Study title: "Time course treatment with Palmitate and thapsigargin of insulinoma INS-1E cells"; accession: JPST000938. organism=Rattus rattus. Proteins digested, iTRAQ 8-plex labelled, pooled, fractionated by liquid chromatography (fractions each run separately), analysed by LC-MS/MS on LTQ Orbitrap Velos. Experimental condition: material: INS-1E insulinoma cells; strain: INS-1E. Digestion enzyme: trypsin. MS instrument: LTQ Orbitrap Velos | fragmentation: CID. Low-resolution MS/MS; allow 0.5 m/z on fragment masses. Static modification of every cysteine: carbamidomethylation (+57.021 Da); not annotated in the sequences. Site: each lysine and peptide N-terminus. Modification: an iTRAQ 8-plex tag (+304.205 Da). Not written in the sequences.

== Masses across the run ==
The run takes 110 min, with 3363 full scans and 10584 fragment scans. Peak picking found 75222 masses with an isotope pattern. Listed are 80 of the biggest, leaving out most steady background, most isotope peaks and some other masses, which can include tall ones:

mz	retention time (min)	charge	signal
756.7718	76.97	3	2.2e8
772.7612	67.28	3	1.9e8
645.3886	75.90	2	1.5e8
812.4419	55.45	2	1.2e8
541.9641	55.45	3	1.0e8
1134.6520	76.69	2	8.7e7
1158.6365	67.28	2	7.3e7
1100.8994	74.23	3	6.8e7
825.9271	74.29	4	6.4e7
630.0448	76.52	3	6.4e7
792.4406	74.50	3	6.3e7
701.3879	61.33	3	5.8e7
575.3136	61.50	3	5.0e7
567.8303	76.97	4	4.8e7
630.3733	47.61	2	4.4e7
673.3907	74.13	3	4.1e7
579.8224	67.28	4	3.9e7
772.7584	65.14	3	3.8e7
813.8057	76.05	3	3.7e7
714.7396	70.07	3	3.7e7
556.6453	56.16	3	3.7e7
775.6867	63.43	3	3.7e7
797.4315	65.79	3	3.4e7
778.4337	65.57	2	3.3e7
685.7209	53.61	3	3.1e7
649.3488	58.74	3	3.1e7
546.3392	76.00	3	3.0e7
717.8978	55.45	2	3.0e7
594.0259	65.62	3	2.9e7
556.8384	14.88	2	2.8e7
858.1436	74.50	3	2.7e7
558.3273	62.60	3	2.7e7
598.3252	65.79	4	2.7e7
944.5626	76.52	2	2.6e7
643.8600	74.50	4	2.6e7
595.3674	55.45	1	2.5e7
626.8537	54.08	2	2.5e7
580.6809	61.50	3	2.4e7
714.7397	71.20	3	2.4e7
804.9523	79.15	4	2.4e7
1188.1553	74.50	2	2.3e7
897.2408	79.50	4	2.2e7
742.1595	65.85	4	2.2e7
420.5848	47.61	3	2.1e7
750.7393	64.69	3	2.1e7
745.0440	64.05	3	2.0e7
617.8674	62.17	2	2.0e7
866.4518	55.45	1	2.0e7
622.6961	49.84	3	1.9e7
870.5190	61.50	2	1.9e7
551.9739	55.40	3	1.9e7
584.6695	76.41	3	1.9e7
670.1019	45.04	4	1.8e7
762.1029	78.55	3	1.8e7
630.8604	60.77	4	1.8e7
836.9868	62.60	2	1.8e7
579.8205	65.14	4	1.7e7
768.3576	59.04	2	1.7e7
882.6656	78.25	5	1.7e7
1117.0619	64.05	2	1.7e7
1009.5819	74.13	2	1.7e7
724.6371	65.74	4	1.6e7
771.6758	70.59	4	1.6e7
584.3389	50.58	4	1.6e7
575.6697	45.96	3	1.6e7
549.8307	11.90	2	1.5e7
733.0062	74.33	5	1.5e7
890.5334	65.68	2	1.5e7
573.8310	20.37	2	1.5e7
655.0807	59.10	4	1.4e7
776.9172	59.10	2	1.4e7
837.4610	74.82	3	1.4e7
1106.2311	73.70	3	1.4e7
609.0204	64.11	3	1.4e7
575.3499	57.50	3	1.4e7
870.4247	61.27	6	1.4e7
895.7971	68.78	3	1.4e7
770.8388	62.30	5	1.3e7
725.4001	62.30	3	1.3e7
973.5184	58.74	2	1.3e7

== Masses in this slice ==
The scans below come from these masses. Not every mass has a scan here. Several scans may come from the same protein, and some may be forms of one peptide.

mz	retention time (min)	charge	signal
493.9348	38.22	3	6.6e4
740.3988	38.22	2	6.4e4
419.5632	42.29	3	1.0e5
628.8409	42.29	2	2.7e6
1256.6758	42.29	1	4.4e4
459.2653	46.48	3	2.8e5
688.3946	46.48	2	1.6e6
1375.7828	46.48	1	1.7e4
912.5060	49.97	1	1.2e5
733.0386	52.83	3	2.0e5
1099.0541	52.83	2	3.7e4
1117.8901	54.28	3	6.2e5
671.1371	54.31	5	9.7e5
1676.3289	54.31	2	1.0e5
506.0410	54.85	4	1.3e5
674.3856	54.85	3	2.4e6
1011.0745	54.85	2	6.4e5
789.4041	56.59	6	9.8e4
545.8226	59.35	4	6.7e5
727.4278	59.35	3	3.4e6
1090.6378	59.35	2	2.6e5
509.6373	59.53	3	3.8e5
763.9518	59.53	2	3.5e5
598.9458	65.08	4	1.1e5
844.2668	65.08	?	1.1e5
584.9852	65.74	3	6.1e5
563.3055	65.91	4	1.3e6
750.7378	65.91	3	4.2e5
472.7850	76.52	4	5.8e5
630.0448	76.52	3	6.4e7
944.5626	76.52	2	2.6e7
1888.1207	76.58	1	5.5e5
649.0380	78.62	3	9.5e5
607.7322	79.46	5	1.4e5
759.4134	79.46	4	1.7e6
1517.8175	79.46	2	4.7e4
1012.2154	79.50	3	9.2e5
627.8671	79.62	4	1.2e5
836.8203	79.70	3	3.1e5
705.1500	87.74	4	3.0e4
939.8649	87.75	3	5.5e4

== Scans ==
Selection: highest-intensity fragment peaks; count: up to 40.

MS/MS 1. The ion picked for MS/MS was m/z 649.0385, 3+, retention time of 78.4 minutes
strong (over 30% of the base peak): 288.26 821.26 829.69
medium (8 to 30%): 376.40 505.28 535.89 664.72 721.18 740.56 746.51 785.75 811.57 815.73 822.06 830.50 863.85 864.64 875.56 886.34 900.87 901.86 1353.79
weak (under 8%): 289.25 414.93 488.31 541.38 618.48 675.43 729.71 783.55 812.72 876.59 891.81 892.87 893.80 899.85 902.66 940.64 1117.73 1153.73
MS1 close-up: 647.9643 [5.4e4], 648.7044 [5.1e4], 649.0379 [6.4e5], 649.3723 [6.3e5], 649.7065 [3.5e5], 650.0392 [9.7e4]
Fragment assignments: 288.26: y2, 376.40: b1, 414.93: y7++, 488.31: y4, 505.28: b2, 535.89: y9++, 618.48: b3, 664.72: y12++, 675.43: b4, 721.18: y13++, 729.71: b11++, 740.56: y6-NH3, 746.51: b5, 785.75: y14++, 811.57: y7-NH3, 812.72: y7-NH3 iso1, 829.69: b13++, 875.56: b6, 876.59: b6 iso1, 886.34: b14++, 940.64: y8-NH3, 1117.73: b8
Best hit: AELGAELEALRAELR [very strong]
Source protein: Protein FAM246A-like (LOC120095536, A0A8I6AW96, Rattus norvegicus)

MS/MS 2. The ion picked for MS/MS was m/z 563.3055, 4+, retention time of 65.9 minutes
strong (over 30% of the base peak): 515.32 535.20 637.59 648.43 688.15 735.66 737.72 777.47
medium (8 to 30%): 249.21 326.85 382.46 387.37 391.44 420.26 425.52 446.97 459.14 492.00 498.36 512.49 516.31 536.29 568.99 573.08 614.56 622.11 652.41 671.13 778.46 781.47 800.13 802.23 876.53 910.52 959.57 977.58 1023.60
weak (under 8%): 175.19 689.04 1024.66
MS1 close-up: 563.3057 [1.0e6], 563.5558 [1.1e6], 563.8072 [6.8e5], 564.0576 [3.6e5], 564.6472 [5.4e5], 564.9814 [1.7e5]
Fragment assignments: 175.19: y1, 326.85: y5++, 387.37: y3, 391.44: y6++, 420.26: b1, 425.52: y10+++, 459.14: y11+++, 492.00: y12+++, 498.36: y4-NH3, 512.49: y8++, 515.32: y4, 516.31: y4 iso1, 535.20: y13+++ or b2, 568.99: y9++, 614.56: b8++, 622.11: b13+++, 637.59: y10++, 648.43: b3, 652.41: y5, 671.13: b9++, 688.15: y11++, 735.66: b10++, 737.72: y12++, 777.47: b4, 778.46: b4 iso1, 781.47: y6, 800.13: b11++, 802.23: y13++, 876.53: b5, 910.52: y7, 959.57: b6-H2O, 977.58: b6, 1023.60: y8, 1024.66: y8 iso1
Best hit: DDLEVTHLIEEHQLVR [very strong]
Source protein: Ro60, Y RNA binding protein (Ro60, A0ABK0LK12, Rattus norvegicus)

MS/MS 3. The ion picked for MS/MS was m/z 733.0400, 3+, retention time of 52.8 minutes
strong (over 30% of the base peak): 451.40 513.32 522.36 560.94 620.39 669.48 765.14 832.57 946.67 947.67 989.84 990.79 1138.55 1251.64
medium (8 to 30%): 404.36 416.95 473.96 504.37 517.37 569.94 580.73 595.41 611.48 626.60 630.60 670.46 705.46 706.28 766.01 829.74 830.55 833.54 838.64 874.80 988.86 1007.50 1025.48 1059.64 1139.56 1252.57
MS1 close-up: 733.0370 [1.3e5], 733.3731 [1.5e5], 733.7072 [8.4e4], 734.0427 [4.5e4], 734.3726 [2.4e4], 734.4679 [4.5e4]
Fragment assignments: 416.95: y4++, 451.40: y1, 473.96: y5++, 504.37: y2-H2O or b6-H2O++, 513.32: b6++, 522.36: y2, 560.94: b7-H2O++, 569.94: b7++, 626.60: b8++, 669.48: y3, 670.46: y3 iso1, 765.14: b10++, 832.57: y4, 833.54: y4 iso1, 838.64: b11++, 946.67: y5, 1007.50: b6-H2O, 1025.48: b6, 1059.64: y6, 1138.55: b7, 1139.56: b7 iso1, 1251.64: b8, 1252.57: b8 iso1
Best hit: NCETDTLINYM[Oxidation]AK [very strong]
Source protein: SEC24 homolog C, COPII coat complex component (Sec24c, A0A0G2K626, Rattus norvegicus)

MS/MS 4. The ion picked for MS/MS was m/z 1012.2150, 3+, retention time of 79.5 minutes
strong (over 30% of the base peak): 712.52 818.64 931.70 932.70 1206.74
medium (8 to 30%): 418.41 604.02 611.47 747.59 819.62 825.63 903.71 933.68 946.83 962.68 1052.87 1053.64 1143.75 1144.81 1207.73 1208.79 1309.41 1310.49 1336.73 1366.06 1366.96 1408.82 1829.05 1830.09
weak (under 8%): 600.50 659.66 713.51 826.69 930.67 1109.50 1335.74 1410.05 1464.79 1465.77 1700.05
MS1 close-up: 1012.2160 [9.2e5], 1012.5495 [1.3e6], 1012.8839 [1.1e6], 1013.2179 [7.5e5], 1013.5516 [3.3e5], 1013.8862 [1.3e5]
Fragment assignments: 418.41: b1, 600.50: b3-H2O, 604.02: y7++, 611.47: y2, 712.52: y3, 713.51: y3 iso1, 747.59: b4, 818.64: b5, 819.62: b5 iso1, 825.63: y4, 826.69: y4 iso1, 903.71: a6, 931.70: b6, 932.70: b6 iso1, 946.83: y13++, 962.68: y5, 1052.87: y15++, 1109.50: y16++, 1143.75: b8, 1206.74: y7, 1207.73: y7 iso1, 1309.41: y20++, 1335.74: y8, 1464.79: y9, 1465.77: y9 iso1, 1700.05: b13, 1829.05: b14, 1830.09: b14 iso1
Best hit: LSLEAIPDTVNLEEPFHITCK [very strong]
Source protein: Trafficking protein particle complex subunit 13 (Trappc13, Q5M887, Rattus norvegicus)

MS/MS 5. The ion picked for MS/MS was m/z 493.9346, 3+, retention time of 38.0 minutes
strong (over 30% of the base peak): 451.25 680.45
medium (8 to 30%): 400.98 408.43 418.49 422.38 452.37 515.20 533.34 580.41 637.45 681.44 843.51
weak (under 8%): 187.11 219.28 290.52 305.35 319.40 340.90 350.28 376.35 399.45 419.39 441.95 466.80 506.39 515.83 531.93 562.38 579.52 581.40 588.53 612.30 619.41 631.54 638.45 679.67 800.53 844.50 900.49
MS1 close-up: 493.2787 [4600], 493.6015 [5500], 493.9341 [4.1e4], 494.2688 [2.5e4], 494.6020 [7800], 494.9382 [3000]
Fragment assignments: 319.40: y3++, 400.98: y4++, 418.49: b1, 419.39: b1 iso1, 422.38: b4++, 506.39: b6-H2O++, 515.20: b6++, 531.93: y6++, 533.34: b2, 562.38: y2-H2O, 580.41: y2, 581.40: y2 iso1, 619.41: y3-H2O, 637.45: y3, 638.45: y3 iso1, 680.45: b3, 681.44: b3 iso1, 800.53: y4, 843.51: b4, 844.50: b4 iso1, 900.49: b5
Best hit: LDM[Oxidation]YGEK [very strong]
Source protein: AP-3 complex subunit mu-1 (Ap3m1, P53676, Rattus norvegicus) (or a close relative)

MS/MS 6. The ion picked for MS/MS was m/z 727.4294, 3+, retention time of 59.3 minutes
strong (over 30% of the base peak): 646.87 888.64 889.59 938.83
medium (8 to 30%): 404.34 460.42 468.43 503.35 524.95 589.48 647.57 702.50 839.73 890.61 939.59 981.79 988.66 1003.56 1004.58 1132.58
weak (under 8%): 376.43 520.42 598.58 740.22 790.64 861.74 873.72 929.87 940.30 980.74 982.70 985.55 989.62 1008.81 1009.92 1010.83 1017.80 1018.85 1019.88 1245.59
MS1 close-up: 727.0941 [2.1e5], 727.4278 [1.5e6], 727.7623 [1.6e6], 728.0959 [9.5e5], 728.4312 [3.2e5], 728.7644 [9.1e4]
Fragment assignments: 376.43: a1, 404.34: b1, 460.42: y4, 468.43: b3++, 503.35: b2, 524.95: b4++, 589.48: y5 or b5++, 646.87: b6++, 702.50: y6, 740.22: b8++, 839.73: y12++, 888.64: y8, 889.59: y8 iso1, 985.55: y9-H2O, 1003.56: y9, 1004.58: y9 iso1, 1132.58: y10, 1245.59: y11
Best hit: VVKLEN[Deamidated]GEIETIAR [very strong]
Source protein: Adipocyte plasma membrane-associated protein (Apmap, Q7TP48, Rattus norvegicus)

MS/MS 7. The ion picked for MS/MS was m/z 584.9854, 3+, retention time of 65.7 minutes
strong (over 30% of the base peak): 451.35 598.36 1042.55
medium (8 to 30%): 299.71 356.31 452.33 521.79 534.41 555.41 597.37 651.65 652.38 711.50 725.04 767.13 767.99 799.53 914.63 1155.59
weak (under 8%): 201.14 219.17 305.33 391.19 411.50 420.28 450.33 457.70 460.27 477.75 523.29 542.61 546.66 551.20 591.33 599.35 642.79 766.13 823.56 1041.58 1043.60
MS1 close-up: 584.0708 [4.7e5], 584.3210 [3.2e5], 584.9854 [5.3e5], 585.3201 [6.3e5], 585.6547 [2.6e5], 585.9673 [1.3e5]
Fragment assignments: 299.71: y2++, 356.31: y3++, 391.19: b4-H2O++, 420.28: y4++, 451.35: y1, 457.70: b5++, 477.75: y5++, 521.79: b6++, 523.29: b2, 551.20: y6++, 598.36: y2, 599.35: y2 iso1, 651.65: y8++, 652.38: b3, 711.50: y3, 799.53: b4, 914.63: b5, 1042.55: b6, 1043.60: b6 iso1, 1155.59: b7
Best hit: FAEFDQIM[Oxidation]K [very strong]
Source protein: Unconventional myosin-VI (Myo6, A0A8I6ACM8, Rattus norvegicus)

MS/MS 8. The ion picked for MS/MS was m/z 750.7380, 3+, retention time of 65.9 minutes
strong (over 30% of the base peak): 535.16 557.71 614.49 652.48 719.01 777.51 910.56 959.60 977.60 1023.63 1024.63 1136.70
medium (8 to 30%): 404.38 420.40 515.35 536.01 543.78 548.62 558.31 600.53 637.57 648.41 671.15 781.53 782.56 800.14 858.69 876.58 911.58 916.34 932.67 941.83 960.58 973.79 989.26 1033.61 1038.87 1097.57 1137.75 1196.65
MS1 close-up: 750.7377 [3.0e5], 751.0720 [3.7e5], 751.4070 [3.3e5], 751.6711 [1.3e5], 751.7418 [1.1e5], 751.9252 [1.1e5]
Same neutral mass as scan 2, at another charge and at about the same time. Shared peaks include that scan's b9++, b11++, y4, y5, y6, y7, y8 and y10++.
Fragment assignments: 420.40: b1, 515.35: y4, 535.16: y13+++ or b2, 614.49: b8++, 637.57: y10++, 648.41: b3, 652.48: y5, 671.15: b9++, 777.51: b4, 781.53: y6, 782.56: y6 iso1, 800.14: b11++, 858.69: y14++, 876.58: b5, 910.56: y7, 911.58: y7 iso1, 916.34: y15++, 932.67: b13++, 959.60: b6-H2O, 960.58: b6-H2O iso1, 977.60: b6, 989.26: b14++, 1023.63: y8, 1024.63: y8 iso1, 1038.87: b15++, 1136.70: y9, 1137.75: y9 iso1
Best hit: DDLEVTHLIEEHQLVR [very strong]
Source protein: Ro60, Y RNA binding protein (Ro60, A0ABK0LK12, Rattus norvegicus)

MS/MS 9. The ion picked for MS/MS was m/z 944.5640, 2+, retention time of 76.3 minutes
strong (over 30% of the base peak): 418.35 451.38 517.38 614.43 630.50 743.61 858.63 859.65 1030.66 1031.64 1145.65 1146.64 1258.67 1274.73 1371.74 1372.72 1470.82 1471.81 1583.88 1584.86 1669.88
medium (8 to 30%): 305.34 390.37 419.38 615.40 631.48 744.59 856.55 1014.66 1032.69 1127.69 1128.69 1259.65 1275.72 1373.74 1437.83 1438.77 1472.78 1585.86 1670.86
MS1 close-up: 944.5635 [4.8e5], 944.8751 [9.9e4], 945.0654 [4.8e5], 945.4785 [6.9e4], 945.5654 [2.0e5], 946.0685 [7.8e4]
Fragment assignments: 390.37: a1, 418.35: b1, 419.38: b1 iso1, 451.38: y1, 517.38: b2, 614.43: y2, 615.40: y2 iso1, 630.50: b3, 631.48: b3 iso1, 743.61: b4, 744.59: b4 iso1, 856.55: y4, 858.63: b5, 859.65: b5 iso1, 1014.66: b7-H2O, 1030.66: y6, 1031.64: y6 iso1, 1032.69: b7, 1127.69: y7-H2O or b8-H2O, 1145.65: y7, 1146.64: y7 iso1, 1258.67: y8, 1259.65: y8 iso1, 1274.73: b9, 1275.72: b9 iso1, 1371.74: y9, 1372.72: y9 iso1, 1437.83: b10, 1438.77: b10 iso1, 1470.82: y10, 1471.81: y10 iso1
Best hit: IVLLDSSLEYK [very strong]
Source protein: T-complex protein 1 subunit gamma (Cct3, Q6P502, Rattus norvegicus)

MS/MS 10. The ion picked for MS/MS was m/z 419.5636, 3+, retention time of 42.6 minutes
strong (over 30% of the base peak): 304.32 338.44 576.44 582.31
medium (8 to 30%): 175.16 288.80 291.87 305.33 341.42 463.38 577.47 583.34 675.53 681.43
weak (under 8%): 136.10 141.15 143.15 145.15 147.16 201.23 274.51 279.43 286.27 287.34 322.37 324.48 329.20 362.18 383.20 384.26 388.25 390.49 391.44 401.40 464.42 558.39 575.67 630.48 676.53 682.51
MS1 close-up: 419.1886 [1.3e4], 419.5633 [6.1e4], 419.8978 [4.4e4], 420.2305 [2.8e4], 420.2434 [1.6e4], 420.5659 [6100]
Fragment assignments: 136.10: immonium Y, 175.16: y1, 286.27: y2-H2O, 288.80: b3++, 291.87: y4++, 304.32: y2, 338.44: b4++, 341.42: y5++, 463.38: b2, 464.42: b2 iso1, 558.39: b3-H2O, 576.44: b3, 577.47: b3 iso1, 582.31: y4, 583.34: y4 iso1, 675.53: b4, 676.53: b4 iso1, 681.43: y5, 682.51: y5 iso1
Best hit: TGLVYDER [very strong]
Source protein: Protein deacetylase HDAC6 (Hdac6, A0A8I6GM68, Rattus norvegicus)

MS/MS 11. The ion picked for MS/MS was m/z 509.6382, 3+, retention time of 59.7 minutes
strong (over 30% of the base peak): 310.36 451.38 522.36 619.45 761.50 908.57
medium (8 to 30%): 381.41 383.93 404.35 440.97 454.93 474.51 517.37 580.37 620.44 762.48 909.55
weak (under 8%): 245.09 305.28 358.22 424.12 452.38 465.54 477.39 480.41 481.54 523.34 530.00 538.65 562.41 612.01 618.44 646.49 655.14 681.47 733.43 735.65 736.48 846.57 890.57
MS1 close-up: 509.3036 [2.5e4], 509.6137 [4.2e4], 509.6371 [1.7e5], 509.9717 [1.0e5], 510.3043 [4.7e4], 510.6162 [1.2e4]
Fragment assignments: 310.36: y3++, 381.41: b4++, 383.93: y4++, 404.35: b1, 451.38: y1, 452.38: y1 iso1, 454.93: b5++, 517.37: b2, 522.36: y2, 523.34: y2 iso1, 530.00: b7-H2O++, 562.41: y7++, 618.44: a3, 619.45: y3, 620.44: y3 iso1, 646.49: b3, 761.50: b4, 762.48: b4 iso1, 890.57: b5-H2O, 908.57: b5, 909.55: b5 iso1
Best hit: VIEDFPAK [very strong]
Source protein: Sphingomyelin phosphodiesterase 4 (Smpd4, A0A8I6B4V4, Rattus norvegicus)

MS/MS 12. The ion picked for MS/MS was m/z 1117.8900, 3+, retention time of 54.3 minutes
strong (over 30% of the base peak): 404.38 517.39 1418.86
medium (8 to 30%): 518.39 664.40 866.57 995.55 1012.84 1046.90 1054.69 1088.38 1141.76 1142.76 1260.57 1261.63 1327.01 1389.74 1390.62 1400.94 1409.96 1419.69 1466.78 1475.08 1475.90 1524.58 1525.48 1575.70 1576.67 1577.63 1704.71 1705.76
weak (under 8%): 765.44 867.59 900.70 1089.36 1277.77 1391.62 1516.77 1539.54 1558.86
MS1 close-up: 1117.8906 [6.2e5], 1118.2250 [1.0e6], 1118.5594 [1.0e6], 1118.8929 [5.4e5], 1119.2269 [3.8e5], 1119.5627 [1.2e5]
Fragment assignments: 404.38: b1, 517.39: b2, 518.39: b2 iso1, 664.40: y6, 765.44: y7, 866.57: y8, 867.59: y8 iso1, 995.55: y9, 1012.84: b7, 1046.90: b17++, 1141.76: b8, 1142.76: b8 iso1, 1260.57: y11, 1261.63: y11 iso1, 1389.74: y12, 1475.08: y27++, 1558.86: y14-NH3, 1575.70: y14, 1576.67: y14 iso1, 1704.71: y15, 1705.76: y15 iso1
Best hit: VIPSVVIEPASNHEGEEHQETTTGTETR [strong]
Source protein: Amphiphysin (Amph, O08838, Rattus norvegicus)

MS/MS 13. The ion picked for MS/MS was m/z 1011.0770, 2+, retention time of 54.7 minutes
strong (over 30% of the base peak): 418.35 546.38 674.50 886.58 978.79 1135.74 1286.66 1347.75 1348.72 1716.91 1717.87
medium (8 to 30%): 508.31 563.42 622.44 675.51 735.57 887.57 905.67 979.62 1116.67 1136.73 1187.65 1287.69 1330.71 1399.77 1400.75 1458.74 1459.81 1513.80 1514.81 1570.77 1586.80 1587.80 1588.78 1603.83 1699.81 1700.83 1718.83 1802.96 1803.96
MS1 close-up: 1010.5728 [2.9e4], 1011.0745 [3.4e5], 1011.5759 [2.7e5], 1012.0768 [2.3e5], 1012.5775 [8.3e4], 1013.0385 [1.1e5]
Fragment assignments: 418.35: b1, 508.31: y2, 546.38: b2, 622.44: y3, 674.50: b3, 675.51: b3 iso1, 735.57: y4, 886.58: b5, 887.57: b5 iso1, 905.67: y6, 1116.67: b7, 1135.74: y8, 1136.73: y8 iso1, 1187.65: b8, 1286.66: b9, 1287.69: b9 iso1, 1330.71: y10-NH3, 1347.75: y10, 1348.72: y10 iso1, 1399.77: b10, 1400.75: b10 iso1, 1458.74: y11-NH3, 1459.81: y11-NH3 iso1, 1513.80: b11, 1514.81: b11 iso1, 1570.77: b12, 1586.80: y12-NH3, 1587.80: y12-NH3 iso1, 1603.83: y12
Best hit: LQQPDTEAVLNGK [very strong]
Source protein: Methylosome subunit pICln (Clns1a, Q04753, Rattus norvegicus)

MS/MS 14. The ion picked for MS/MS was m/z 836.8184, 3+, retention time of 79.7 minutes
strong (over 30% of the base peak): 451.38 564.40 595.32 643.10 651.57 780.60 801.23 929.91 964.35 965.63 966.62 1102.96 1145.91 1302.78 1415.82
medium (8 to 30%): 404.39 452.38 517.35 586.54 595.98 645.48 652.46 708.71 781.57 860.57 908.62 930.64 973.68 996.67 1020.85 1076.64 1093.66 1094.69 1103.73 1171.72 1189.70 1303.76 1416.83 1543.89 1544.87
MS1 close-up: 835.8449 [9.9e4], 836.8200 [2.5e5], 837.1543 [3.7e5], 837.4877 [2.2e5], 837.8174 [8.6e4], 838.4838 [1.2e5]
Fragment assignments: 404.39: b1, 451.38: y1, 452.38: y1 iso1, 517.35: b2, 564.40: y2, 586.54: b8-H2O++, 595.32: b8++, 643.10: b9-H2O++, 645.48: b3, 651.57: y3, 652.46: y3 iso1, 708.71: b10++, 780.60: y4, 781.57: y4 iso1, 801.23: b12++, 860.57: b5, 908.62: y5, 929.91: b14++, 964.35: b15-H2O++, 965.63: y6, 966.62: y6 iso1, 973.68: b6, 996.67: y15++, 1020.85: b16-H2O++, 1076.64: y7-NH3, 1093.66: y7, 1094.69: y7 iso1, 1171.72: b8-H2O, 1189.70: b8, 1302.78: b9, 1303.76: b9 iso1, 1415.82: b10, 1416.83: b10 iso1, 1543.89: b11
Best hit: VLQSQLDTLLQGQESIK [very strong]
Source protein: Tripartite motif-containing protein 2 (Trim2, D3ZQG6, Rattus norvegicus)

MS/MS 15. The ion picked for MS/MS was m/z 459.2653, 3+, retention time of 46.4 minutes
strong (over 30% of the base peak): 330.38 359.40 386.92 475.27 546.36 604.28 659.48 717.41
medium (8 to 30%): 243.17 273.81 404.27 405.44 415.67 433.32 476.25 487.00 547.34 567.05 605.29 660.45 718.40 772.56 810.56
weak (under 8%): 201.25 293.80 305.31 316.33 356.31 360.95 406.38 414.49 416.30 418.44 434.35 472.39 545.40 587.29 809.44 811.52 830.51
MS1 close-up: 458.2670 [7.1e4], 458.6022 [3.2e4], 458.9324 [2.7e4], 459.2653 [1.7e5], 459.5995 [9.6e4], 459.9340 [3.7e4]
Fragment assignments: 273.81: b2++, 293.80: y5-H2O++, 330.38: b3++, 359.40: y6++, 386.92: b4++, 404.27: y3, 415.67: y7++, 433.32: b1, 434.35: b1 iso1, 472.39: y8++, 475.27: y4, 476.25: y4 iso1, 487.00: b6++, 546.36: b2, 547.34: b2 iso1, 587.29: y5-NH3, 604.28: y5, 605.29: y5 iso1, 659.48: b3, 660.45: b3 iso1, 717.41: y6, 718.40: y6 iso1, 772.56: b4, 830.51: y7
Best hit: QIIIEANDR [very strong]
Source protein: Spermatogenesis-defective protein 39 homolog (Vipas39, Q5PQN6, Rattus norvegicus)

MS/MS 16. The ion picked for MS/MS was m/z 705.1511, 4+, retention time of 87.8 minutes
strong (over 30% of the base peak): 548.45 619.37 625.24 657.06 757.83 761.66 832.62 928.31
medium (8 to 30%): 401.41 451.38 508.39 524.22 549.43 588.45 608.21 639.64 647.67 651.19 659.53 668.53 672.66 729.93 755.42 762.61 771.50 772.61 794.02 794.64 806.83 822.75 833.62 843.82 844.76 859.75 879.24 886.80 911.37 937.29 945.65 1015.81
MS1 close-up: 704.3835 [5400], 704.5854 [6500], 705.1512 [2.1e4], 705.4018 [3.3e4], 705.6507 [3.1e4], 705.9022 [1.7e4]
Fragment assignments: 401.41: y3, 548.45: y4, 549.43: y4 iso1, 588.45: b3, 647.67: y5, 672.66: b9++, 761.66: y6, 762.61: y6 iso1, 822.75: b12++, 832.62: y7, 833.62: y7 iso1, 843.82: b5, 886.80: b13++, 928.31: b14-H2O++, 937.29: b14++, 945.65: y8
Best hit: GLLRVEELEDQGQTLANVFILR [very strong]
Source protein: Ephexin-1 (Ngef, Q5BKC9, Rattus norvegicus)

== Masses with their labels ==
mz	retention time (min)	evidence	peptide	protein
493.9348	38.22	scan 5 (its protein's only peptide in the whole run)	LDM[Oxidation]YGEK	Ap3m1 (or a close relative) (rests on one peptide)
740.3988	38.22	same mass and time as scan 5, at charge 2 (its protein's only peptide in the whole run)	LDM[Oxidation]YGEK	Ap3m1 (or a close relative) (rests on one peptide)
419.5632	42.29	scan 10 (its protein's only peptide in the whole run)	TGLVYDER	Hdac6 (rests on one peptide)
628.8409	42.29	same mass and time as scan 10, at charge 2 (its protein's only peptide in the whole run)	TGLVYDER	Hdac6 (rests on one peptide)
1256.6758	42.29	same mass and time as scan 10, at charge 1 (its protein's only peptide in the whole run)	TGLVYDER	Hdac6 (rests on one peptide)
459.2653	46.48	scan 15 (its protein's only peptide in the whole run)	QIIIEANDR	Vipas39 (rests on one peptide)
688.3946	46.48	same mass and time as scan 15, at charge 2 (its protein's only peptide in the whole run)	QIIIEANDR	Vipas39 (rests on one peptide)
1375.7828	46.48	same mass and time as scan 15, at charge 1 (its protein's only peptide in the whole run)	QIIIEANDR	Vipas39 (rests on one peptide)
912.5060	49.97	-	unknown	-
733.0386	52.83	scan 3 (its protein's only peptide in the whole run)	NCETDTLINYM[Oxidation]AK	Sec24c (rests on one peptide)
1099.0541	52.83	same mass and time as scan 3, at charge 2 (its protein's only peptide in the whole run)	NCETDTLINYM[Oxidation]AK	Sec24c (rests on one peptide)
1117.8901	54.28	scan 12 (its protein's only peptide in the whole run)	VIPSVVIEPASNHEGEEHQETTTGTETR	Amph (rests on one peptide)
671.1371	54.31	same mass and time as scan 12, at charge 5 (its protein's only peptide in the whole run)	VIPSVVIEPASNHEGEEHQETTTGTETR	Amph (rests on one peptide)
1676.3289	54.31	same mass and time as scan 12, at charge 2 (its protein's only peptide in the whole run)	VIPSVVIEPASNHEGEEHQETTTGTETR	Amph (rests on one peptide)
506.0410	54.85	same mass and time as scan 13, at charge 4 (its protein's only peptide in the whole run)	LQQPDTEAVLNGK	Clns1a (rests on one peptide)
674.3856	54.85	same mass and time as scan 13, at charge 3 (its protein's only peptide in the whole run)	LQQPDTEAVLNGK	Clns1a (rests on one peptide)
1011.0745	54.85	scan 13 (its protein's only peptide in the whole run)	LQQPDTEAVLNGK	Clns1a (rests on one peptide)
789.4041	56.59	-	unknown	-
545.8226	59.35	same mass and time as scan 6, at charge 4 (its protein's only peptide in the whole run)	VVKLEN[Deamidated]GEIETIAR	Apmap (rests on one peptide)
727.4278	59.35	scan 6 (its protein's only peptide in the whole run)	VVKLEN[Deamidated]GEIETIAR	Apmap (rests on one peptide)
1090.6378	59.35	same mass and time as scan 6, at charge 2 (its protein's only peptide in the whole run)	VVKLEN[Deamidated]GEIETIAR	Apmap (rests on one peptide)
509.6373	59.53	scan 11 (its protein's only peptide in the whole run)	VIEDFPAK	Smpd4 (rests on one peptide)
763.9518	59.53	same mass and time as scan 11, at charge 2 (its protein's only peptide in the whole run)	VIEDFPAK	Smpd4 (rests on one peptide)
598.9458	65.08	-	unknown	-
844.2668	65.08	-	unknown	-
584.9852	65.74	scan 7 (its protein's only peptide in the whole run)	FAEFDQIM[Oxidation]K	Myo6 (rests on one peptide)
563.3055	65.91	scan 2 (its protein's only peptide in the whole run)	DDLEVTHLIEEHQLVR	Ro60 (rests on one peptide)
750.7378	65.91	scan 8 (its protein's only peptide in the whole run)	DDLEVTHLIEEHQLVR	Ro60 (rests on one peptide)
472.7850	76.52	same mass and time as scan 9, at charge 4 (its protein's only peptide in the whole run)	IVLLDSSLEYK	Cct3 (rests on one peptide)
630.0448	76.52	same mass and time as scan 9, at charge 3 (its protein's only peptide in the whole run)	IVLLDSSLEYK	Cct3 (rests on one peptide)
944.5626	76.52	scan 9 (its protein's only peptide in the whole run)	IVLLDSSLEYK	Cct3 (rests on one peptide)
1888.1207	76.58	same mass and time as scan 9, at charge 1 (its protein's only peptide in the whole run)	IVLLDSSLEYK	Cct3 (rests on one peptide)
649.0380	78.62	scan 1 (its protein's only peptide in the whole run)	AELGAELEALRAELR	Protein FAM246A-like (A0A8I6AW96) (rests on one peptide)
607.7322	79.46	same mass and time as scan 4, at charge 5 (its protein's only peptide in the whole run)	LSLEAIPDTVNLEEPFHITCK	Trappc13 (rests on one peptide)
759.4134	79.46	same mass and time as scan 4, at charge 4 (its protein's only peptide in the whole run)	LSLEAIPDTVNLEEPFHITCK	Trappc13 (rests on one peptide)
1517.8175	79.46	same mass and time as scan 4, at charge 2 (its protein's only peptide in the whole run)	LSLEAIPDTVNLEEPFHITCK	Trappc13 (rests on one peptide)
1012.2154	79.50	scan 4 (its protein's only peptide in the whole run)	LSLEAIPDTVNLEEPFHITCK	Trappc13 (rests on one peptide)
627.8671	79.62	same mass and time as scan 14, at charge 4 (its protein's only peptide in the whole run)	VLQSQLDTLLQGQESIK	Trim2 (rests on one peptide)
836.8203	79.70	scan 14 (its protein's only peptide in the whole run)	VLQSQLDTLLQGQESIK	Trim2 (rests on one peptide)
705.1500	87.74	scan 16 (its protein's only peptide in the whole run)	GLLRVEELEDQGQTLANVFILR	Ngef (rests on one peptide)
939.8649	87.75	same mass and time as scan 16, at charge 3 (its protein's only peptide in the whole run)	GLLRVEELEDQGQTLANVFILR	Ngef (rests on one peptide)